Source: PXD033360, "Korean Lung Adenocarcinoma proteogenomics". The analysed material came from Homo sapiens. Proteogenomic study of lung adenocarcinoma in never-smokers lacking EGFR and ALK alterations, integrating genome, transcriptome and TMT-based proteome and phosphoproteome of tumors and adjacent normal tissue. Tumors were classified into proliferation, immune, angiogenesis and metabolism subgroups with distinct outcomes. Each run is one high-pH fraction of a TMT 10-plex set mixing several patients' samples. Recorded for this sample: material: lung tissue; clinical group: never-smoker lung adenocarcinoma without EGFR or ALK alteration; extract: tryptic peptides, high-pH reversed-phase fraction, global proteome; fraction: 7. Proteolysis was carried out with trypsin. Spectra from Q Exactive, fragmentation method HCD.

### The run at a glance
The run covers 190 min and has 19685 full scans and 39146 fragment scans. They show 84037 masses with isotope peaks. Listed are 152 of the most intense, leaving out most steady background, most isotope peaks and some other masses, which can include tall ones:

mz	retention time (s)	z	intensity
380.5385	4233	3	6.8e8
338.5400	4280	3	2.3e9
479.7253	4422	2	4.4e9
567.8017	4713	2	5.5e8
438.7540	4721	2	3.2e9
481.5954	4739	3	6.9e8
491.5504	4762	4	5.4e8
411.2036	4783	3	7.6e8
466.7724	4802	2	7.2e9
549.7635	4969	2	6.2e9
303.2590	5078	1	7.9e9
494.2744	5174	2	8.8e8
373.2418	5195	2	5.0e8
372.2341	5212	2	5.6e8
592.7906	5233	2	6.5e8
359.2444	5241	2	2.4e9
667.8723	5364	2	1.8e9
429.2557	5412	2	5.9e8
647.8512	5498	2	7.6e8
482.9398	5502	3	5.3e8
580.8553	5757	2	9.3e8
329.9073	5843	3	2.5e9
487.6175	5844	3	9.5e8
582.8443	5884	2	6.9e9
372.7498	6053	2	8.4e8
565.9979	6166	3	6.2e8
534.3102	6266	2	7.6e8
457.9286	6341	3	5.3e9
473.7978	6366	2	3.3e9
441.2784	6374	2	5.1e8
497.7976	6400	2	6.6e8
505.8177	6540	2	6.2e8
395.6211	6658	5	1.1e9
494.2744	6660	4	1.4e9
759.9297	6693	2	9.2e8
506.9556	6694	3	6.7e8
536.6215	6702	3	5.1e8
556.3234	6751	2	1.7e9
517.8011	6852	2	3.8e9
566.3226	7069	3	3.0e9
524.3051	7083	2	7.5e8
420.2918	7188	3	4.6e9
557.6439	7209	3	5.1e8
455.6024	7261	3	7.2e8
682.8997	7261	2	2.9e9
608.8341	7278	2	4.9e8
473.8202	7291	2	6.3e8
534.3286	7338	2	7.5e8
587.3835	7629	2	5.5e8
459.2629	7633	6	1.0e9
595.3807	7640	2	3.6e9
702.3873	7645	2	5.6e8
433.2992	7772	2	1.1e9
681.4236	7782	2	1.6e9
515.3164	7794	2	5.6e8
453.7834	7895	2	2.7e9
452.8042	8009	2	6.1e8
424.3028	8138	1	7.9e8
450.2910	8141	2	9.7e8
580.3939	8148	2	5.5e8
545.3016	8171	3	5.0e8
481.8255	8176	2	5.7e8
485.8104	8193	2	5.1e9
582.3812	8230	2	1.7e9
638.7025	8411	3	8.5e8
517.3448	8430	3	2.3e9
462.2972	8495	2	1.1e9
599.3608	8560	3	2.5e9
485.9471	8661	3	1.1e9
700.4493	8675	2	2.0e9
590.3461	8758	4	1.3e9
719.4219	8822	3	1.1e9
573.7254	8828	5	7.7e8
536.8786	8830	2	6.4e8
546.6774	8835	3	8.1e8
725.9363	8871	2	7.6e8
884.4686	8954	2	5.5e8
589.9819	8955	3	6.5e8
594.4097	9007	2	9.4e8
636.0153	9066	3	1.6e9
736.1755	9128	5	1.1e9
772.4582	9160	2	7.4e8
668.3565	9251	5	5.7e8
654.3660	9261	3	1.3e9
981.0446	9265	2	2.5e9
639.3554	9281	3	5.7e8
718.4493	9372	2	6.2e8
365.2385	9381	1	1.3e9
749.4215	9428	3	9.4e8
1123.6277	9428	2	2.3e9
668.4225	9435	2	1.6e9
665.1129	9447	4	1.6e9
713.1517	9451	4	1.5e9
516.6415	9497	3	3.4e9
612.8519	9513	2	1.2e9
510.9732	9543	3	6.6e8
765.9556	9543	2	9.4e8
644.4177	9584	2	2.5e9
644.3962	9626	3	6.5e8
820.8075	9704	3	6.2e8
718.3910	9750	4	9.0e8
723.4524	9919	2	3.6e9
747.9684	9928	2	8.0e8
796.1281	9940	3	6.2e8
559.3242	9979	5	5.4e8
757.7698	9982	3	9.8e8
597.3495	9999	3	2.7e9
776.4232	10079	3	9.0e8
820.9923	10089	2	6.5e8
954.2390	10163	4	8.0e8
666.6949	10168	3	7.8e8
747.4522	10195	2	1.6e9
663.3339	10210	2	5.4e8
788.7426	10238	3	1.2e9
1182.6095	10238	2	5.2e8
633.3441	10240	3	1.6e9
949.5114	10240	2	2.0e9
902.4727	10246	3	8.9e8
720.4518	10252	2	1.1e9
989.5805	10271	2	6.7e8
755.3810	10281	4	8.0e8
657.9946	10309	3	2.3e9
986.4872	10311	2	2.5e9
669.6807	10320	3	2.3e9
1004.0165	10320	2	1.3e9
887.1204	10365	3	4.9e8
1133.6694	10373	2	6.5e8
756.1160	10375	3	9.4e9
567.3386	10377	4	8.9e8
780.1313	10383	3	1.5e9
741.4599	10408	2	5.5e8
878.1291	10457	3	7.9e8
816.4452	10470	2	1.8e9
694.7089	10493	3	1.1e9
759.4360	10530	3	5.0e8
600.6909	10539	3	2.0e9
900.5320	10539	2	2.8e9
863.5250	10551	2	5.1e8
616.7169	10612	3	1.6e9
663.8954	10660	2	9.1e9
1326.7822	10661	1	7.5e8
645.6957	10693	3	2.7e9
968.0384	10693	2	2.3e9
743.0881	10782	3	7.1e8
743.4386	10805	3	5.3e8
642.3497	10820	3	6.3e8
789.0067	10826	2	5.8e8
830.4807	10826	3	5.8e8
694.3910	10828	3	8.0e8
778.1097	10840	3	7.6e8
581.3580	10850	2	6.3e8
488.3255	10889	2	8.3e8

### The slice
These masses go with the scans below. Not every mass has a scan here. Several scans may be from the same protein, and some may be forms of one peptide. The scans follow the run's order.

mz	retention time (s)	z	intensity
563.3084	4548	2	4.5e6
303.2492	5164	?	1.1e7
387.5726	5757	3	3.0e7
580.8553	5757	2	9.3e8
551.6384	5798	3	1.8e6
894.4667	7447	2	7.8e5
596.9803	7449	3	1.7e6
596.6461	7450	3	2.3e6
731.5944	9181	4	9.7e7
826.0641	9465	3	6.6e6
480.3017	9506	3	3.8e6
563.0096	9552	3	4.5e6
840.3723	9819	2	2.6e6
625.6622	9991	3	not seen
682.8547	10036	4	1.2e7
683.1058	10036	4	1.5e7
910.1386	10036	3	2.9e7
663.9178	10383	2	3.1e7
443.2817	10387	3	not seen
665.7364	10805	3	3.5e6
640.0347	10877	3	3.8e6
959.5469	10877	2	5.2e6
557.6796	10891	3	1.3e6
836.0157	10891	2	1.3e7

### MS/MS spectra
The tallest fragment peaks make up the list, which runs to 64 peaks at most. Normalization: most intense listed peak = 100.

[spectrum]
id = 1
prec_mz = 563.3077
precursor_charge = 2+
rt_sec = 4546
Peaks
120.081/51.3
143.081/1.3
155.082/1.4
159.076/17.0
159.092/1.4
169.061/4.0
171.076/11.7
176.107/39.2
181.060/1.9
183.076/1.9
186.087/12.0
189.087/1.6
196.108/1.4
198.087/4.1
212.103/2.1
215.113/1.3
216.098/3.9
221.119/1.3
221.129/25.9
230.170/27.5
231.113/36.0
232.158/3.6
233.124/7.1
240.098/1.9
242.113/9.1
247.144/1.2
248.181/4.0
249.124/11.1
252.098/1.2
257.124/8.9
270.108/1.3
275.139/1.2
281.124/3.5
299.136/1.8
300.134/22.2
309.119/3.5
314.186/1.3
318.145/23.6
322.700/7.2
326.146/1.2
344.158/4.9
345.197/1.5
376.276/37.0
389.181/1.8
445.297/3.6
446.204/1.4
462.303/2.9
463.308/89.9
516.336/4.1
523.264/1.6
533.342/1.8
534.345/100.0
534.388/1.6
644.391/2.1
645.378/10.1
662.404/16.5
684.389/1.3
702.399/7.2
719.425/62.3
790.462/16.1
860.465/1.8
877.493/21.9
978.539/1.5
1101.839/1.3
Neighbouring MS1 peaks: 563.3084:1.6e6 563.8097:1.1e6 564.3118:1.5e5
Peptide matches:
* FTSAGQASK(+229.16) 99%
Fragment ions:
376.276  y1
463.308  y2
534.345  y3
662.404  y4
719.425  y5
790.462  y6
877.493  y7
978.539  y8
249.124  b2
445.297  y2-H2O
516.336  y3-H2O
644.391  y4-H2O
645.378  y4-NH3
322.700  y4-H2O²⁺
702.399  y5-NH3
860.465  y7-NH3
231.113  b2-H2O
318.145  b3-H2O
389.181  b4-H2O
446.204  b5-H2O
221.129  a2
159.076  SA internal
171.076  TS-H2O internal
186.087  GQ internal
189.087  TS internal
198.087  SAG-H2O internal
216.098  SAG internal
257.124  AGQ internal
344.158  SAGQ internal
120.081  imm. F
230.170  tag ion

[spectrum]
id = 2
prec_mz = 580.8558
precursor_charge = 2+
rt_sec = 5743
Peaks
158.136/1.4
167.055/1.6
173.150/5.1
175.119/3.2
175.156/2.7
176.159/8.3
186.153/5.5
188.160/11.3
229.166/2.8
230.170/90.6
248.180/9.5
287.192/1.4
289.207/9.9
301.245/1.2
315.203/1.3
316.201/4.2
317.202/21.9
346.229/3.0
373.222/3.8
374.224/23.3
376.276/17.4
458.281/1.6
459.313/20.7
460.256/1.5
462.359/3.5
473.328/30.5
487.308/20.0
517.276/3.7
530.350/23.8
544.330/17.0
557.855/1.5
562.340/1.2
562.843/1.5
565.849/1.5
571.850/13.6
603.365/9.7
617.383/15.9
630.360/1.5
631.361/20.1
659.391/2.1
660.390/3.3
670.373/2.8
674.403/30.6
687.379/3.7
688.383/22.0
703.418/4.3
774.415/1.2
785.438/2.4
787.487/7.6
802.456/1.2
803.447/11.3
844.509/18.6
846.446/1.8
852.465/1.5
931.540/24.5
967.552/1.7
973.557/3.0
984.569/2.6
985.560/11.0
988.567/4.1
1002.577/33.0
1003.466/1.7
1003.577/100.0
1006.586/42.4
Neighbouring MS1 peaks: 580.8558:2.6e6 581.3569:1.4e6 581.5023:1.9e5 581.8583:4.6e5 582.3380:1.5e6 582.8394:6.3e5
Peptide matches:
* (+229.16)-SGLGSGPK(+229.16) 99%
Fragment ions:
376.276  y1
473.328  y2
530.350  y3
617.383  y4
674.403  y5
787.487  y6
844.509  y7
317.202  b1
374.224  b2
487.308  b3
544.330  b4
631.361  b5
688.383  b6
785.438  b7
670.373  b6-H2O
289.207  a1
346.229  a2
459.313  a3
603.365  a5
660.390  a6
571.850  precursor-H2O²⁺
230.170  tag ion

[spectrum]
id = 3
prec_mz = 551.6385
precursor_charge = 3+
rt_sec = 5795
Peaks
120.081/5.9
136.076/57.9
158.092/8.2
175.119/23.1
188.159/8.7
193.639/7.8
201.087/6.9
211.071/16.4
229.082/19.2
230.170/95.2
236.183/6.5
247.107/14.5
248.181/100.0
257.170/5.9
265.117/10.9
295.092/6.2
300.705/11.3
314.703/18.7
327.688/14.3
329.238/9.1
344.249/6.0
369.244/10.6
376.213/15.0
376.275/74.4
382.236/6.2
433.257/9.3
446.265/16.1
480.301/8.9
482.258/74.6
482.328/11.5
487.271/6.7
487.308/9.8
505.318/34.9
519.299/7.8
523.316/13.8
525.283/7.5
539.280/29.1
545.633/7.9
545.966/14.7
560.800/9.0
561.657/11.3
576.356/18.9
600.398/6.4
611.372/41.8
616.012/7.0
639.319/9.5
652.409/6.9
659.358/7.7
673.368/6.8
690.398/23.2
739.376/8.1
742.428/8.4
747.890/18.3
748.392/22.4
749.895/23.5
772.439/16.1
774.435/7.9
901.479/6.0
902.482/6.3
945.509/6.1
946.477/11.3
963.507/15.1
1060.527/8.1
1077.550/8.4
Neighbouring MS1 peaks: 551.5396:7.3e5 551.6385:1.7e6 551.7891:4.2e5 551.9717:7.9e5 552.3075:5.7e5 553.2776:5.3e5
Peptide matches:
* (+229.16)-RLEYGDNAEK(+229.16) 99%
Fragment ions:
376.275  y1
505.318  y2
576.356  y3
690.398  y4
193.639  b1²⁺
314.703  b3²⁺
963.507  b6
482.258  b6²⁺
1077.550  b7
539.280  b7²⁺
639.319  b9²⁺
487.308  y2-H2O
673.368  y4-NH3
482.328  b2-NH3
611.372  b3-NH3
774.435  b4-NH3
946.477  b6-NH3
1060.527  b7-NH3
600.398  a3
545.633  precursor-H2O³⁺
545.966  precursor-NH3³⁺
201.087  AE internal
136.076  imm. Y
230.170  tag ion

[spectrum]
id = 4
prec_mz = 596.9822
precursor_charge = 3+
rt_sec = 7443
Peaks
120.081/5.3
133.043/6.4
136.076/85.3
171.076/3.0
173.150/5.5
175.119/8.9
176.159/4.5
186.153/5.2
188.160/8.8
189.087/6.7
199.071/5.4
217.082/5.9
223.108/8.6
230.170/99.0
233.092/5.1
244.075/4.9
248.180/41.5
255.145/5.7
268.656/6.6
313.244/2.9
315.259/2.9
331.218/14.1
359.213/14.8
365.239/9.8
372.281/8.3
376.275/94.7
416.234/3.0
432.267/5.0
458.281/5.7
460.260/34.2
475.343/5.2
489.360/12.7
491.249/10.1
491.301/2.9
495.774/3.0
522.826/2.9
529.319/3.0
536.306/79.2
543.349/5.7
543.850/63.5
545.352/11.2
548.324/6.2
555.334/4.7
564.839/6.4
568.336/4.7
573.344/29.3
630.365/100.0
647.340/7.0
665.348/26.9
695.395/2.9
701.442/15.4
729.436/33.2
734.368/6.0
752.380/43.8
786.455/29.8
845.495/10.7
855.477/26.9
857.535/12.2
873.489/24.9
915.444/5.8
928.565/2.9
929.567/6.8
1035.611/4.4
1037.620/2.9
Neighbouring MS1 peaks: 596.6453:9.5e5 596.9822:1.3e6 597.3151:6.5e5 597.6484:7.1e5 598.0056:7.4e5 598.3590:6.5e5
Peptide matches:
* (+229.16)-ETIGVGSYSEC(+57.02)K(+229.16) via the M+1 peak 99%
Fragment ions:
376.275  y1
536.306  y2
268.656  y2²⁺
665.348  y3
752.380  y4
915.444  y5
359.213  b1
460.260  b2
573.344  b3
630.365  b4
729.436  b5
786.455  b6
873.489  b7
647.340  y3-H2O
734.368  y4-H2O
555.334  b3-H2O
855.477  b7-H2O
331.218  a1
432.267  a2
545.352  a3
701.442  a5
845.495  a7
189.087  SE-CO internal
199.071  SE-H2O internal
217.082  SE internal
133.043  imm. C(cam)
136.076  imm. Y
230.170  tag ion

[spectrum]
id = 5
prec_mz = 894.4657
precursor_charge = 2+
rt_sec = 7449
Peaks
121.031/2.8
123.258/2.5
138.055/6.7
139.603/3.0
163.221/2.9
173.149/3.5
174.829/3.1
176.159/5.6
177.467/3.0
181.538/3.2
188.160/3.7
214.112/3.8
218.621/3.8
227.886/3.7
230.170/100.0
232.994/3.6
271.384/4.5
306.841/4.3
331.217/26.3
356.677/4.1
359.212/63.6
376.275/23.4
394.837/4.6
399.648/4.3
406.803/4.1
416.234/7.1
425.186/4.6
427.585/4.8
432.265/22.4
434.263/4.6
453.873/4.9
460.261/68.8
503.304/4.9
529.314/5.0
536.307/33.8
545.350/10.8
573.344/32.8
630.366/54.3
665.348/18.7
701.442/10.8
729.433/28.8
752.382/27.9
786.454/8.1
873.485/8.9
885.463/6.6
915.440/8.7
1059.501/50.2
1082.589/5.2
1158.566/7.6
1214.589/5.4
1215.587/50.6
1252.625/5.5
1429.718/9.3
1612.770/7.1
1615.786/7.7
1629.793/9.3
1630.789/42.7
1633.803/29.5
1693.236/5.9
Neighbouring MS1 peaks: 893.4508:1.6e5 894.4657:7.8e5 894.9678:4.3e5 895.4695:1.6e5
Peptide matches:
* (+229.16)-ETIGVGSYSEC(+57.02)K(+229.16) 99%
Fragment ions:
376.275  y1
536.307  y2
665.348  y3
752.382  y4
915.440  y5
1059.501  y7
1158.566  y8
1215.587  y9
1429.718  y11
359.212  b1
460.261  b2
573.344  b3
630.366  b4
729.433  b5
786.454  b6
873.485  b7
1252.625  b10
331.217  a1
432.265  a2
545.350  a3
701.442  a5
885.463  precursor-H2O²⁺
230.170  tag ion

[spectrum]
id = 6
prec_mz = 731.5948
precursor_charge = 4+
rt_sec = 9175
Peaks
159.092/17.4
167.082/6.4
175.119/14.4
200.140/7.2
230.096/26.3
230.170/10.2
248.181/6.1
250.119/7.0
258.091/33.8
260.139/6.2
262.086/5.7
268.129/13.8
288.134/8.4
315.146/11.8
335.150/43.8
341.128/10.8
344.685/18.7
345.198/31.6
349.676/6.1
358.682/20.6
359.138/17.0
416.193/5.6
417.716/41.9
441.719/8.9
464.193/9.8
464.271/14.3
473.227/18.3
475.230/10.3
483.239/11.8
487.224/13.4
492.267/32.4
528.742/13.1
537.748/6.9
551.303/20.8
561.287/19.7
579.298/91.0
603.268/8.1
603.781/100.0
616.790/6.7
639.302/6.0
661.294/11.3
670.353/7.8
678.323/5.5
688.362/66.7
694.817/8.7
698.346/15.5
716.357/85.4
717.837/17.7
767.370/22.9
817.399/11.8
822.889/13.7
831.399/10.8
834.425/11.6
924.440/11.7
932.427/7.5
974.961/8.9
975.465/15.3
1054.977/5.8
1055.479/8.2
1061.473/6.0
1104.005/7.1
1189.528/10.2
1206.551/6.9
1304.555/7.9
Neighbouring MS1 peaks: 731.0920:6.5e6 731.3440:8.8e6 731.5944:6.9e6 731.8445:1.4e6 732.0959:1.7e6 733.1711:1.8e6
Peptide matches:
* (+229.16)-DFSHPC(+57.02)TWQVLDGAEDTLREC(+57.02)R via the M+2 peak 99%
Fragment ions:
175.119  y1
335.150  y2
464.193  y3
834.425  y6
417.716  y6²⁺
475.230  y7²⁺
1206.551  y10
603.781  y10²⁺
661.294  y11²⁺
717.837  y12²⁺
767.370  y13²⁺
831.399  y14²⁺
924.440  y15²⁺
974.961  y16²⁺
1054.977  y17²⁺
345.198  b1
492.267  b2
579.298  b3
716.357  b4
358.682  b4²⁺
487.224  b6²⁺
537.748  b7²⁺
694.817  b9²⁺
603.268  y4-NH3
817.399  y6-NH3
932.427  y7-NH3
1061.473  y8-NH3
1189.528  y10-NH3
1304.555  y11-NH3
822.889  y14-NH3²⁺
561.287  b3-H2O
698.346  b4-H2O
349.676  b4-H2O²⁺
528.742  b7-H2O²⁺
464.271  a2
551.303  a3
688.362  a4
230.096  PC(+57.02)-CO internal
258.091  PC(+57.02) internal
260.139  TW-CO internal
262.086  C(+57.02)T internal
288.134  TW internal
315.146  WQ internal
341.128  PC(+57.02)T-H2O internal
359.138  PC(+57.02)T internal
416.193  TWQ internal
159.092  imm. W
230.170  tag ion
975.465  y16²⁺ M+1
1055.479  y17²⁺ M+1

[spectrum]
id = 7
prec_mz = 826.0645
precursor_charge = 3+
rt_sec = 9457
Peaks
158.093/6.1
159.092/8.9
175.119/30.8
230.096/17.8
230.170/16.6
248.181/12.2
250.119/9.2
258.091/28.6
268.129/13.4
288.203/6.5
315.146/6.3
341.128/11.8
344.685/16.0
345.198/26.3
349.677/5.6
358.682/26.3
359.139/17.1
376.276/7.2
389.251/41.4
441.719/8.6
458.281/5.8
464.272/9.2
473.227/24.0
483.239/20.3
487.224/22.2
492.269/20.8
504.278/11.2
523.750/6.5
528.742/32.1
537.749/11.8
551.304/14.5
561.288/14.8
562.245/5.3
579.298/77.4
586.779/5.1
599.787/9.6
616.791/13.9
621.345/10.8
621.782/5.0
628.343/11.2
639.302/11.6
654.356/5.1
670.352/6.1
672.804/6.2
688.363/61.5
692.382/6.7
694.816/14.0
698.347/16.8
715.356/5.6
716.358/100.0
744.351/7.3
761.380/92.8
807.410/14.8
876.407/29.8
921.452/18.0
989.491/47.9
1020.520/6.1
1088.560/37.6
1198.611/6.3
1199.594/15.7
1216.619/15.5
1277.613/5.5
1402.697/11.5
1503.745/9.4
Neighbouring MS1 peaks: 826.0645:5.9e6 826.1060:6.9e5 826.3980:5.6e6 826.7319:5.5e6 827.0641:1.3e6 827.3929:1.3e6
Peptide matches:
* (+229.16)-DFSHPC(+57.02)TWQVLDGAEDTLR 99%
Fragment ions:
175.119  y1
288.203  y2
389.251  y3
504.278  y4
761.380  y7
876.407  y8
989.491  y9
1088.560  y10
1216.619  y11
1402.697  y12
1503.745  y13
345.198  b1
492.269  b2
579.298  b3
716.358  b4
358.682  b4²⁺
487.224  b6²⁺
537.749  b7²⁺
694.816  b9²⁺
744.351  b10²⁺
158.093  y1-NH3
1198.611  y11-H2O
1199.594  y11-NH3
561.288  b3-H2O
698.347  b4-H2O
349.677  b4-H2O²⁺
528.742  b7-H2O²⁺
621.782  b8-H2O²⁺
464.272  a2
551.304  a3
688.363  a4
230.096  PC(+57.02)-CO internal
258.091  PC(+57.02) internal
315.146  WQ internal
341.128  PC(+57.02)T-H2O internal
359.139  PC(+57.02)T internal
159.092  imm. W
230.170  tag ion

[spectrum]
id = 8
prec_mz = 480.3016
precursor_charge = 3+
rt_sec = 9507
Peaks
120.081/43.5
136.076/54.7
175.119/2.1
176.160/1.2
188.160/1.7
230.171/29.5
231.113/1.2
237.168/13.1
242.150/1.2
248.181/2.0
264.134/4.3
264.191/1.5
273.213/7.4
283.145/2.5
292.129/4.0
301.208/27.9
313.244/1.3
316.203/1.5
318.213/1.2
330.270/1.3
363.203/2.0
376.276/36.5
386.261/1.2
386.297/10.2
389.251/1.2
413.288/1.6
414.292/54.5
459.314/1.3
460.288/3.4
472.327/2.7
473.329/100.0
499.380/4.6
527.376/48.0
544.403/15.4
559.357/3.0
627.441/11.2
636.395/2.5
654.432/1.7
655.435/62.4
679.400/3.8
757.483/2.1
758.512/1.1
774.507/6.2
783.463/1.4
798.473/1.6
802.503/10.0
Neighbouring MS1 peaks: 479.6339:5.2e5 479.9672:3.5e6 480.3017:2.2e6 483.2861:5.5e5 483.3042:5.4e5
Peptide matches:
* (+229.16)-AILQFYPK(+229.16) via the M+1 peak 99%
Fragment ions:
376.276  y1
473.329  y2
237.168  y2²⁺
636.395  y3
783.463  y4
301.208  b1
414.292  b2
527.376  b3
655.435  b4
802.503  b5
273.213  a1
386.297  a2
499.380  a3
627.441  a4
774.507  a5
242.150  LQ internal
120.081  imm. F
136.076  imm. Y
230.171  tag ion

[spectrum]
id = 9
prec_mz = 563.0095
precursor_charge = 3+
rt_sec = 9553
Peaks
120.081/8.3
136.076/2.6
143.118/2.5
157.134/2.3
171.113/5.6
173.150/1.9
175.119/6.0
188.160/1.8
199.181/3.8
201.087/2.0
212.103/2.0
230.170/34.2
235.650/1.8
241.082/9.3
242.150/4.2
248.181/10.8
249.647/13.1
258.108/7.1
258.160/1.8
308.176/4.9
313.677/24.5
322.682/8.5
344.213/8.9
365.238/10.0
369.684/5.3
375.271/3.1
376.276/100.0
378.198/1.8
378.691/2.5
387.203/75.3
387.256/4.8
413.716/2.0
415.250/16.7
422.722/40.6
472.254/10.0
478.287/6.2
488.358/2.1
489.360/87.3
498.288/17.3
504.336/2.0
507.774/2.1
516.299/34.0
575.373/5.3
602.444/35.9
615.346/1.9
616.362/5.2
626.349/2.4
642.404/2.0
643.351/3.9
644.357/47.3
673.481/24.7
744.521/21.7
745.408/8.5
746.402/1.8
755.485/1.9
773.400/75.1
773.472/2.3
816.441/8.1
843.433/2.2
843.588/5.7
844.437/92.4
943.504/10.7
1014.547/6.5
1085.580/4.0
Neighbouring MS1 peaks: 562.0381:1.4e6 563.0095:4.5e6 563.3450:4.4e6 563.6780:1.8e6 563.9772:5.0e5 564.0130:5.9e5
Peptide matches:
* (+229.16)-NATQEAVAALLK(+229.16) 99%
Fragment ions:
376.276  y1
489.360  y2
602.444  y3
673.481  y4
744.521  y5
843.588  y6
344.213  b1
415.250  b2
516.299  b3
644.357  b4
773.400  b5
844.437  b6
943.504  b7
1014.547  b8
1085.580  b9
498.288  b3-H2O
626.349  b4-H2O
387.256  a2
616.362  a4
745.408  a5
816.441  a6
143.118  AV-CO internal
171.113  AV internal
201.087  EA internal
242.150  AVA internal
258.108  QE internal
230.170  tag ion

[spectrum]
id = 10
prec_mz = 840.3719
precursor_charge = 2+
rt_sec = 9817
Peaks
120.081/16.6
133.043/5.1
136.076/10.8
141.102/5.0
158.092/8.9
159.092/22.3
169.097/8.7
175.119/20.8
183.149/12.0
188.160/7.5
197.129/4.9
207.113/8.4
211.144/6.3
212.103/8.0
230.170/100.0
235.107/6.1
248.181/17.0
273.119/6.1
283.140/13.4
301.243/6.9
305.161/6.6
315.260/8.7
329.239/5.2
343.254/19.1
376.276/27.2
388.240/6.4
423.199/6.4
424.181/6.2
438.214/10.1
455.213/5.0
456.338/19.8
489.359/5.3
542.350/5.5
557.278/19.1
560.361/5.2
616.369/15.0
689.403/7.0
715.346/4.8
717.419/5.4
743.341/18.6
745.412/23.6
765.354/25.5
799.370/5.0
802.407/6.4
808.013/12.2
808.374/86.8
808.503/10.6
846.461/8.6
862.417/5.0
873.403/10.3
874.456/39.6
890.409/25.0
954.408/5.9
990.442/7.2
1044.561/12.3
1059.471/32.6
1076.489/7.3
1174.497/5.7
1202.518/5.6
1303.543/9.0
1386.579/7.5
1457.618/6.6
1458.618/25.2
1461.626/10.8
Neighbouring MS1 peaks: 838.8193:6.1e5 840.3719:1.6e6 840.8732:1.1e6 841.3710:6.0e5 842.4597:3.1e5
Peptide matches:
* (+229.16)-M(+15.99)EDGEFWMSFR 99%
Fragment ions:
175.119  y1
873.403  y6
1059.471  y8
1174.497  y9
1303.543  y10
954.408  b6
158.092  y1-NH3
305.161  y2-NH3
557.278  b3-CH4SO
743.341  b5-CH4SO
890.409  b6-CH4SO
1076.489  b7-CH4SO
808.374  precursor-CH4SO²⁺
120.081  imm. F
159.092  imm. W
230.170  tag ion

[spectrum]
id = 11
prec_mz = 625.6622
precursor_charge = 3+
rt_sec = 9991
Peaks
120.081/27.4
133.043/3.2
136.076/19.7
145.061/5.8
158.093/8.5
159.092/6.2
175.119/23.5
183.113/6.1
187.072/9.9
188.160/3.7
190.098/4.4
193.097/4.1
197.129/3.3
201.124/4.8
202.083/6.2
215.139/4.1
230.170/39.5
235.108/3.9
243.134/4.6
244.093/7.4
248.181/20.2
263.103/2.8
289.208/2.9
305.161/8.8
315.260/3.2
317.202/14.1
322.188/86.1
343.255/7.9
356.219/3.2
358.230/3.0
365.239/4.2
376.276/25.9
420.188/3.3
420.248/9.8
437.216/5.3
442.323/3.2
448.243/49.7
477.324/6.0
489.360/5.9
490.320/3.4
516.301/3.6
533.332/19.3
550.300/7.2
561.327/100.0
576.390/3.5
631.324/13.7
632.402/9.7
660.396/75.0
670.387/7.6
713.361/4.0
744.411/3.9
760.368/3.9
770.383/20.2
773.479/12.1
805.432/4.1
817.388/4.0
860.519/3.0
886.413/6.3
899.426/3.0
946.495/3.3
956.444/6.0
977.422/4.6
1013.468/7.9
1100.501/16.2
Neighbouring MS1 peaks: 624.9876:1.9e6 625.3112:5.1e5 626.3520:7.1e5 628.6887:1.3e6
Peptide matches:
* (+229.16)-SMLVISGGEGYIDFR via the M+2 peak 99%
Fragment ions:
175.119  y1
322.188  y2
437.216  y3
550.300  y4
713.361  y5
770.383  y6
899.426  y7
956.444  y8
1013.468  y9
1100.501  y10
317.202  b1
448.243  b2
561.327  b3
660.396  b4
773.479  b5
860.519  b6
158.093  y1-NH3
305.161  y2-NH3
420.188  y3-NH3
289.208  a1
420.248  a2
533.332  a3
632.402  a4
145.061  SG internal
183.113  IS-H2O internal
187.072  GE internal
201.124  IS internal
202.083  SGG internal
235.108  DF-CO internal
244.093  GGE internal
263.103  DF internal
120.081  imm. F
136.076  imm. Y
230.170  tag ion

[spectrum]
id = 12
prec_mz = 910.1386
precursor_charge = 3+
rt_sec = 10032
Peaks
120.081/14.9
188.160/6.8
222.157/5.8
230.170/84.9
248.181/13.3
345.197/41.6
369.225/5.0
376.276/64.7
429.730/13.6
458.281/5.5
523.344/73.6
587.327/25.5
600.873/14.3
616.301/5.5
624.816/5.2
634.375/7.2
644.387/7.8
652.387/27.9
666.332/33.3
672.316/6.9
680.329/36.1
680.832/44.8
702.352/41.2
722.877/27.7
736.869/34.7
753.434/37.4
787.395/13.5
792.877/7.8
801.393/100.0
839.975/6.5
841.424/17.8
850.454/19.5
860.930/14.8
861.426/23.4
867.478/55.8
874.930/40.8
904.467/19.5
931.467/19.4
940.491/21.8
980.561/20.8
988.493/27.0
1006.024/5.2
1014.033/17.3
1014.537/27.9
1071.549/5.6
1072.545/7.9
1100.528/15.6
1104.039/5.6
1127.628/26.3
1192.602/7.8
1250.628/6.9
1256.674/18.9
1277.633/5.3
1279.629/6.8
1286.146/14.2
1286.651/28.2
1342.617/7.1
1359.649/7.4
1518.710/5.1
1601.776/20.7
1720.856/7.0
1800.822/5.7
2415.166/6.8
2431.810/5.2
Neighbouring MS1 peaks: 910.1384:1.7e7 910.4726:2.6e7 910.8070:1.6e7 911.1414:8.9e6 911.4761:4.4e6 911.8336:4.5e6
Peptide matches:
* (+229.16)-DLEDRVC(+57.02)NQIEFLNTEFK(+229.16) 99%
Fragment ions:
376.276  y1
523.344  y2
652.387  y3
753.434  y4
867.478  y5
980.561  y6
1127.628  y7
1256.674  y8
1014.033  y14²⁺
1071.549  y15²⁺
1192.602  y17²⁺
345.197  b1
458.281  b2
587.327  b3
702.352  b4
429.730  b5²⁺
616.301  b8²⁺
1359.649  b9
680.329  b9²⁺
736.869  b10²⁺
1601.776  b11
801.393  b11²⁺
874.930  b12²⁺
931.467  b13²⁺
988.493  b14²⁺
634.375  y3-H2O
850.454  y5-NH3
841.424  b5-NH3
940.491  b6-NH3
1100.528  b7-NH3
1342.617  b9-NH3
792.877  b11-NH3²⁺
904.467  precursor-NH3³⁺
120.081  imm. F
230.170  tag ion
680.832  b9²⁺ M+1
1014.537  y14²⁺ M+1

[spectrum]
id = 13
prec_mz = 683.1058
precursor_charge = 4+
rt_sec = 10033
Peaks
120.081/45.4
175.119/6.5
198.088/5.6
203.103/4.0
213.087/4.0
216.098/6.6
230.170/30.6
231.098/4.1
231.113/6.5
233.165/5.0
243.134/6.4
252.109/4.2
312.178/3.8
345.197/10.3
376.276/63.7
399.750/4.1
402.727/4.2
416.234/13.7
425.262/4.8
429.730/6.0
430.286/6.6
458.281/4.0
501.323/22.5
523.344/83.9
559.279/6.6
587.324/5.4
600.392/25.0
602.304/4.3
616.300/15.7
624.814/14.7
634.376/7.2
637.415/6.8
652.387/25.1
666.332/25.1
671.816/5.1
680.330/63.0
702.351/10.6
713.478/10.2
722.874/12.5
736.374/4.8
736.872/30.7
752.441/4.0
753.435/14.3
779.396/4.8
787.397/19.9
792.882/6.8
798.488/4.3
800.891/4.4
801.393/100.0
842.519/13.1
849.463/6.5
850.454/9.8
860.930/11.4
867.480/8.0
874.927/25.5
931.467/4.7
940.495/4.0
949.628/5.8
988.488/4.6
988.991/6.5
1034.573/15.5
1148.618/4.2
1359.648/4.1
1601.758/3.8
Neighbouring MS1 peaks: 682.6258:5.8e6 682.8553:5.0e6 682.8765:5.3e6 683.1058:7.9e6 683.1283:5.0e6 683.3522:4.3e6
Peptide matches:
* (+229.16)-DLEDRVC(+57.02)NQIEFLNTEFK(+229.16) via the M+1 peak 99%
Fragment ions:
376.276  y1
523.344  y2
652.387  y3
753.435  y4
867.480  y5
345.197  b1
458.281  b2
587.324  b3
702.351  b4
429.730  b5²⁺
559.279  b7²⁺
616.300  b8²⁺
1359.648  b9
680.330  b9²⁺
736.872  b10²⁺
801.393  b11²⁺
874.927  b12²⁺
931.467  b13²⁺
988.488  b14²⁺
634.376  y3-H2O
849.463  y5-H2O
850.454  y5-NH3
940.495  b6-NH3
671.816  b9-NH3²⁺
792.882  b11-NH3²⁺
430.286  a2
198.088  NT-H2O internal
203.103  TE-CO internal
213.087  TE-H2O internal
216.098  NT internal
231.098  TE internal
243.134  LE internal
120.081  imm. F
230.170  tag ion
988.991  b14²⁺ M+1

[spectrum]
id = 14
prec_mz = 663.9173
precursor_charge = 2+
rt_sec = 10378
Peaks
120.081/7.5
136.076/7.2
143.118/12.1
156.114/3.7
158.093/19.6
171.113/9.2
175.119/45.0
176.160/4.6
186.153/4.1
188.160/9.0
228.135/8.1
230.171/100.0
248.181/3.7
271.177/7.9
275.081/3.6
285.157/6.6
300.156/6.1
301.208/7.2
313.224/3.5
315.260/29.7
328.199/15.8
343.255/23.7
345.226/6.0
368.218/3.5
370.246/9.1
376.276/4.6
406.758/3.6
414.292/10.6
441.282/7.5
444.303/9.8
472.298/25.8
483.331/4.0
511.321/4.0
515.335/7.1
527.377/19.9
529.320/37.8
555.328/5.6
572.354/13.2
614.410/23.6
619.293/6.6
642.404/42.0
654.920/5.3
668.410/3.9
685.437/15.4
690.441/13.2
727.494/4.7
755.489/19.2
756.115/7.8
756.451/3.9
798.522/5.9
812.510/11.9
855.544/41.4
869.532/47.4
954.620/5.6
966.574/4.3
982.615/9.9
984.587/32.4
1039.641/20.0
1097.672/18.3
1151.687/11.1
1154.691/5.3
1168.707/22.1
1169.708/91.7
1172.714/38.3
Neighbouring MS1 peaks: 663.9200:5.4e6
Peptide matches:
* (+229.16)-LEGILGGLGLR 99%
Fragment ions:
175.119  y1
345.226  y3
515.335  y5
572.354  y6
685.437  y7
798.522  y8
855.544  y9
984.587  y10
343.255  b1
472.298  b2
529.320  b3
642.404  b4
755.489  b5
812.510  b6
869.532  b7
982.615  b8
1039.641  b9
158.093  y1-NH3
271.177  y2-NH3
328.199  y3-NH3
441.282  y4-NH3
555.328  y6-NH3
668.410  y7-NH3
966.574  y10-H2O
315.260  a1
444.303  a2
614.410  a4
727.494  a5
954.620  a8
654.920  precursor-H2O²⁺
143.118  GI-CO internal
171.113  GI internal
228.135  LGG internal
285.157  GGLG internal
300.156  EGI internal
230.171  tag ion

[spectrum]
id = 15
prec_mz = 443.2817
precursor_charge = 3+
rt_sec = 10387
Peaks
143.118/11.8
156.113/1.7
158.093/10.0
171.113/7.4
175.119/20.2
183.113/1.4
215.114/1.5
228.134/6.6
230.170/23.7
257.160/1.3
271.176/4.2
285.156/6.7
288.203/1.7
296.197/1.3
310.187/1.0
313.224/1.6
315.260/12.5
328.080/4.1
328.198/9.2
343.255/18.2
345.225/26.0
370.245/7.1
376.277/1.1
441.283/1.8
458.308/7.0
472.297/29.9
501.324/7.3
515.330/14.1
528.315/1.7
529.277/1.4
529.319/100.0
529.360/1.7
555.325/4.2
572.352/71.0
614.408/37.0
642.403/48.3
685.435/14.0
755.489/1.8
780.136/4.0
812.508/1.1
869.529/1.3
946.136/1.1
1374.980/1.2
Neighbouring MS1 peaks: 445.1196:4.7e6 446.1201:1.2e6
Peptide matches:
* (+229.16)-LEGILGGLGLR via the M+1 peak 99%
Fragment ions:
175.119  y1
288.203  y2
345.225  y3
458.308  y4
515.330  y5
572.352  y6
685.435  y7
343.255  b1
472.297  b2
529.319  b3
642.403  b4
755.489  b5
812.508  b6
869.529  b7
158.093  y1-NH3
271.176  y2-NH3
328.198  y3-NH3
441.283  y4-NH3
555.325  y6-NH3
315.260  a1
501.324  a3
614.408  a4
143.118  GI-CO internal
171.113  GI internal
228.134  LGG internal
285.156  GGLG internal
230.170  tag ion

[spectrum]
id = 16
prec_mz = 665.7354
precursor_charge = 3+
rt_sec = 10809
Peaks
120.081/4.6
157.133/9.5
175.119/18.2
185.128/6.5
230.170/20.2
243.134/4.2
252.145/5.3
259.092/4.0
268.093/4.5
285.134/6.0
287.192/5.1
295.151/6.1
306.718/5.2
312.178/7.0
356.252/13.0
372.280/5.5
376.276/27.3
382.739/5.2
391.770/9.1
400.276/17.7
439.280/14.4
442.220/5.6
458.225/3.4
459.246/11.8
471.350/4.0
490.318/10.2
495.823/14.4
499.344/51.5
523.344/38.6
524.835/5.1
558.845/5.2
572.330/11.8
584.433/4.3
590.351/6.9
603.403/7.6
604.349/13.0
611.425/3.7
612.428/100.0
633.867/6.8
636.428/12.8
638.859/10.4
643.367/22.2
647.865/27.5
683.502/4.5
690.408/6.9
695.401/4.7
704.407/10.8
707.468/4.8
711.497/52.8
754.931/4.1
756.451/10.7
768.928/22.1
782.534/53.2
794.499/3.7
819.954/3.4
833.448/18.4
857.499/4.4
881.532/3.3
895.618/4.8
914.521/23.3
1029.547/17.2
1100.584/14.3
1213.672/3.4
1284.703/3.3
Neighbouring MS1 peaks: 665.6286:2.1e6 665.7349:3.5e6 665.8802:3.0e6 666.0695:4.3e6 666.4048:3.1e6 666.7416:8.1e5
Peptide matches:
* (+229.16)-GIVLVALADGTLAIFHR 99%
Fragment ions:
175.119  y1
312.178  y2
459.246  y3
572.330  y4
643.367  y5
756.451  y6
857.499  y7
914.521  y8
1029.547  y9
1100.584  y10
1213.672  y11
1284.703  y12
287.192  b1
400.276  b2
499.344  b3
612.428  b4
711.497  b5
782.534  b6
895.618  b7
295.151  y2-NH3
442.220  y3-NH3
372.280  a2
471.350  a3
584.433  a4
683.502  a5
157.133  AL-CO internal
185.128  AL internal
285.134  FH internal
120.081  imm. F
230.170  tag ion

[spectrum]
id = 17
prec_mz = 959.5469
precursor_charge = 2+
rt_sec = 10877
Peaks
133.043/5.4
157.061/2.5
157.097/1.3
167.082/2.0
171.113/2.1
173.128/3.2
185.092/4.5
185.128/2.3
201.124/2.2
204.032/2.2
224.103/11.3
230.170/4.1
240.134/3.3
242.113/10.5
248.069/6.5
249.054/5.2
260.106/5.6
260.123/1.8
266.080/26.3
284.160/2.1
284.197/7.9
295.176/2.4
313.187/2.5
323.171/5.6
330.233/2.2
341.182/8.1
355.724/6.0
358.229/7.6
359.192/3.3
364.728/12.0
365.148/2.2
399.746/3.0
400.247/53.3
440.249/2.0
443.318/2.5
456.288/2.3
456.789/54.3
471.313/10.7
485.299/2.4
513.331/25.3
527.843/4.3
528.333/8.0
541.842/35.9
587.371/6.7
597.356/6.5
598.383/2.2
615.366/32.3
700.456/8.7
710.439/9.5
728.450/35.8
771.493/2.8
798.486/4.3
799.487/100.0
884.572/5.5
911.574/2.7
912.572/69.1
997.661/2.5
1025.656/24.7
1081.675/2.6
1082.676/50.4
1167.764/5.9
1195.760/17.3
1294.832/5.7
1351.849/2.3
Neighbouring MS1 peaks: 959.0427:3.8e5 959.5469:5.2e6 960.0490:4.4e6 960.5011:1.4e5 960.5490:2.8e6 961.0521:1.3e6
Peptide matches:
* (+229.16)-GALGSIALLGLVGTTVC(+57.02)S 99%
Fragment ions:
266.080  y2
365.148  y3
358.229  b2
471.313  b3
528.333  b4
615.366  b5
728.450  b6
799.487  b7
912.572  b8
1025.656  b9
1082.676  b10
1195.760  b11
1294.832  b12
1351.849  b13
248.069  y2-H2O
597.356  b5-H2O
710.439  b6-H2O
330.233  a2
443.318  a3
587.371  a5
700.456  a6
771.493  a7
884.572  a8
997.661  a9
1167.764  a11
157.097  VG internal
171.113  LG internal
173.128  SI-CO internal
185.128  AL internal
201.124  SI internal
242.113  GTT-H2O internal
260.106  VC(+57.02) internal
260.123  GTT internal
284.197  LLG internal
359.192  VGTT internal
133.043  imm. C(cam)
230.170  tag ion

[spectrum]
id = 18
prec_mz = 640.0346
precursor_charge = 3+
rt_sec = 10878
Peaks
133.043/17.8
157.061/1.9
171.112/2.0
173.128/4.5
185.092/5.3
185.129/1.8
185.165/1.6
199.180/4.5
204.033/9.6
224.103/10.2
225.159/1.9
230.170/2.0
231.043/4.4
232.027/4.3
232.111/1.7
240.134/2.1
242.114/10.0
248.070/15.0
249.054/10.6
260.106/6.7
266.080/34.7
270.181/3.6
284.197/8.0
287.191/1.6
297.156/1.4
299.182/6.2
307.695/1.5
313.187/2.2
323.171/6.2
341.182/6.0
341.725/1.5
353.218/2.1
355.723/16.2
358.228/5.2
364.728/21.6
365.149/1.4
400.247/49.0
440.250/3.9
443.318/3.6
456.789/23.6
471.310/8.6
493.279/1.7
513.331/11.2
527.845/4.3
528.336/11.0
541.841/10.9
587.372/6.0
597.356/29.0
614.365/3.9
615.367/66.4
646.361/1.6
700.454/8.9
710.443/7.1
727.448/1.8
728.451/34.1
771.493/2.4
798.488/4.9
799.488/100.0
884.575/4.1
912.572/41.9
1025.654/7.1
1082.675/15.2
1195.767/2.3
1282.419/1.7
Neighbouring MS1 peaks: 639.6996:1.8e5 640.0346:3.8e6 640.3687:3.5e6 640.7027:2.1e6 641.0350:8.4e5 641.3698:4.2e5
Same neutral mass as scan 17, in a different charge state and at about the same time. The peaks in common include scan 17's b6, b7, b8, b9, b10, b11, y2 and y3.
Peptide matches:
* (+229.16)-GALGSIALLGLVGTTVC(+57.02)S 99%
Fragment ions:
266.080  y2
365.149  y3
287.191  b1
358.228  b2
471.310  b3
528.336  b4
615.367  b5
728.451  b6
799.488  b7
912.572  b8
1025.654  b9
1082.675  b10
1195.767  b11
248.070  y2-H2O
597.356  b5-H2O
710.443  b6-H2O
443.318  a3
587.372  a5
700.454  a6
771.493  a7
884.575  a8
171.112  LG internal
185.129  AL internal
232.111  VC(+57.02)-CO internal
260.106  VC(+57.02) internal
270.181  GLV internal
284.197  LLG internal
133.043  imm. C(cam)
230.170  tag ion

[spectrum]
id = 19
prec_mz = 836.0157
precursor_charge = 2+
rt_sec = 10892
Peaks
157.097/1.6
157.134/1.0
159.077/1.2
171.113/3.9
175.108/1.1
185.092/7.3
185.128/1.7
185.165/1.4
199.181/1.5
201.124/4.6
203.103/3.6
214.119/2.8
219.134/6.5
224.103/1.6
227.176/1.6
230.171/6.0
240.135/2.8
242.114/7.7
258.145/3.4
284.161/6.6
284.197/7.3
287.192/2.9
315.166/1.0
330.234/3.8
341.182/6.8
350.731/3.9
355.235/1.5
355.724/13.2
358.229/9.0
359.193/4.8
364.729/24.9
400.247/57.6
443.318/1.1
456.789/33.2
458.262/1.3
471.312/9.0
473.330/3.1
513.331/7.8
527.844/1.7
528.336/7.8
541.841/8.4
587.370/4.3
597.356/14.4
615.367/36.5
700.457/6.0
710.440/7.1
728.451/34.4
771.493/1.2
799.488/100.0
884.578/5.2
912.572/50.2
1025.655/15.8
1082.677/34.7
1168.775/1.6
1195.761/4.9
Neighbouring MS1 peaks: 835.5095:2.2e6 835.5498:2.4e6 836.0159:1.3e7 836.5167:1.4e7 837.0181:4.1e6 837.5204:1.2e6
Compared with scan 17, this peptide measures about 247.06 Da lighter. Recurring here: that scan's b4, b5, b6, b7, b8, b9, b10 and b11.
Peptide matches:
* (+229.16)-GALGSIALLGLVGTTV 99%
Fragment ions:
219.134  y2
287.192  b1
358.229  b2
471.312  b3
528.336  b4
615.367  b5
728.451  b6
799.488  b7
912.572  b8
1025.655  b9
1082.677  b10
1195.761  b11
201.124  y2-H2O
359.193  y4-H2O
458.262  y5-H2O
597.356  b5-H2O
710.440  b6-H2O
330.234  a2
443.318  a3
587.370  a5
700.457  a6
771.493  a7
884.578  a8
157.097  VG internal
157.134  AL-CO internal
159.077  GT internal
171.113  LG internal
175.108  TT-CO internal
185.092  TT-H2O internal
185.128  AL internal
199.181  LL-CO internal
203.103  TT internal
227.176  LL internal
240.135  LGS-H2O internal
258.145  LGS internal
284.197  LLG internal
355.235  ALLG internal
230.171  tag ion

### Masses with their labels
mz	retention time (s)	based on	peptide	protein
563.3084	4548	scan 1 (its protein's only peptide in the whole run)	FTSAGQASK(+229.16)	HNRNPLL (rests on one peptide)
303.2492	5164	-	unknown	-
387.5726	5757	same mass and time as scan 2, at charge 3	(+229.16)-SGLGSGPK(+229.16)	MGST3
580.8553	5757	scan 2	(+229.16)-SGLGSGPK(+229.16)	MGST3
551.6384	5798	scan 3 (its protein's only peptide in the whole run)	(+229.16)-RLEYGDNAEK(+229.16)	RTRAF (rests on one peptide)
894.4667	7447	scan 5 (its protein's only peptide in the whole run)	(+229.16)-ETIGVGSYSEC(+57.02)K(+229.16)	RPS6KA1 (rests on one peptide)
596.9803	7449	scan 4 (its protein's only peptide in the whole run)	(+229.16)-ETIGVGSYSEC(+57.02)K(+229.16) via the M+1 peak	RPS6KA1 (rests on one peptide)
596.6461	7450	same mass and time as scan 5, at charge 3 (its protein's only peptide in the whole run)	(+229.16)-ETIGVGSYSEC(+57.02)K(+229.16)	RPS6KA1 (rests on one peptide)
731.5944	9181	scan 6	(+229.16)-DFSHPC(+57.02)TWQVLDGAEDTLREC(+57.02)R via the M+2 peak	HDHD3
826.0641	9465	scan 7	(+229.16)-DFSHPC(+57.02)TWQVLDGAEDTLR	HDHD3
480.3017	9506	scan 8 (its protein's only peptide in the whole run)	(+229.16)-AILQFYPK(+229.16) via the M+1 peak	ACE (rests on one peptide)
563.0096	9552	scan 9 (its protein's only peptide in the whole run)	(+229.16)-NATQEAVAALLK(+229.16)	MPDZ (rests on one peptide)
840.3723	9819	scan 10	(+229.16)-M(+15.99)EDGEFWMSFR	CAPN1
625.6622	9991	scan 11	(+229.16)-SMLVISGGEGYIDFR via the M+2 peak	SPAG9
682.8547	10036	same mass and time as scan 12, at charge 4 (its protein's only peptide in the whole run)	(+229.16)-DLEDRVC(+57.02)NQIEFLNTEFK(+229.16)	IFIT3 (rests on one peptide)
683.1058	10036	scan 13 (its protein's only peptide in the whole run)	(+229.16)-DLEDRVC(+57.02)NQIEFLNTEFK(+229.16) via the M+1 peak	IFIT3 (rests on one peptide)
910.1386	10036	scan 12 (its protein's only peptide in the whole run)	(+229.16)-DLEDRVC(+57.02)NQIEFLNTEFK(+229.16)	IFIT3 (rests on one peptide)
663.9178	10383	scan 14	(+229.16)-LEGILGGLGLR	HDHD3
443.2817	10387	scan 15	(+229.16)-LEGILGGLGLR via the M+1 peak	HDHD3
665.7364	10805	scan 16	(+229.16)-GIVLVALADGTLAIFHR	SPAG9
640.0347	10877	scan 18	(+229.16)-GALGSIALLGLVGTTVC(+57.02)S	MGST3
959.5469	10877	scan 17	(+229.16)-GALGSIALLGLVGTTVC(+57.02)S	MGST3
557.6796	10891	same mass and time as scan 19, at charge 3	(+229.16)-GALGSIALLGLVGTTV	MGST3
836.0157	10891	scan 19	(+229.16)-GALGSIALLGLVGTTV	MGST3

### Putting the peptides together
- Scans 2, 17, 18 and 19: 3 peptides of Glutathione S-transferase 3, mitochondrial (MGST3, O14880). These scans cover residues 115-132 and 142-149 of its 152 residues.
- Scans 6, 7, 14 and 15: 3 peptides of Haloacid dehalogenase-like hydrolase domain-containing protein 3 (HDHD3, Q9BSH5). These scans cover residues 104-125 and 141-151 of its 251 residues.
- Scans 11 and 16: 2 peptides of C-Jun-amino-terminal kinase-interacting protein 4 (SPAG9, O60271). These scans cover residues 1011-1027 and 1268-1282 of its 1321 residues.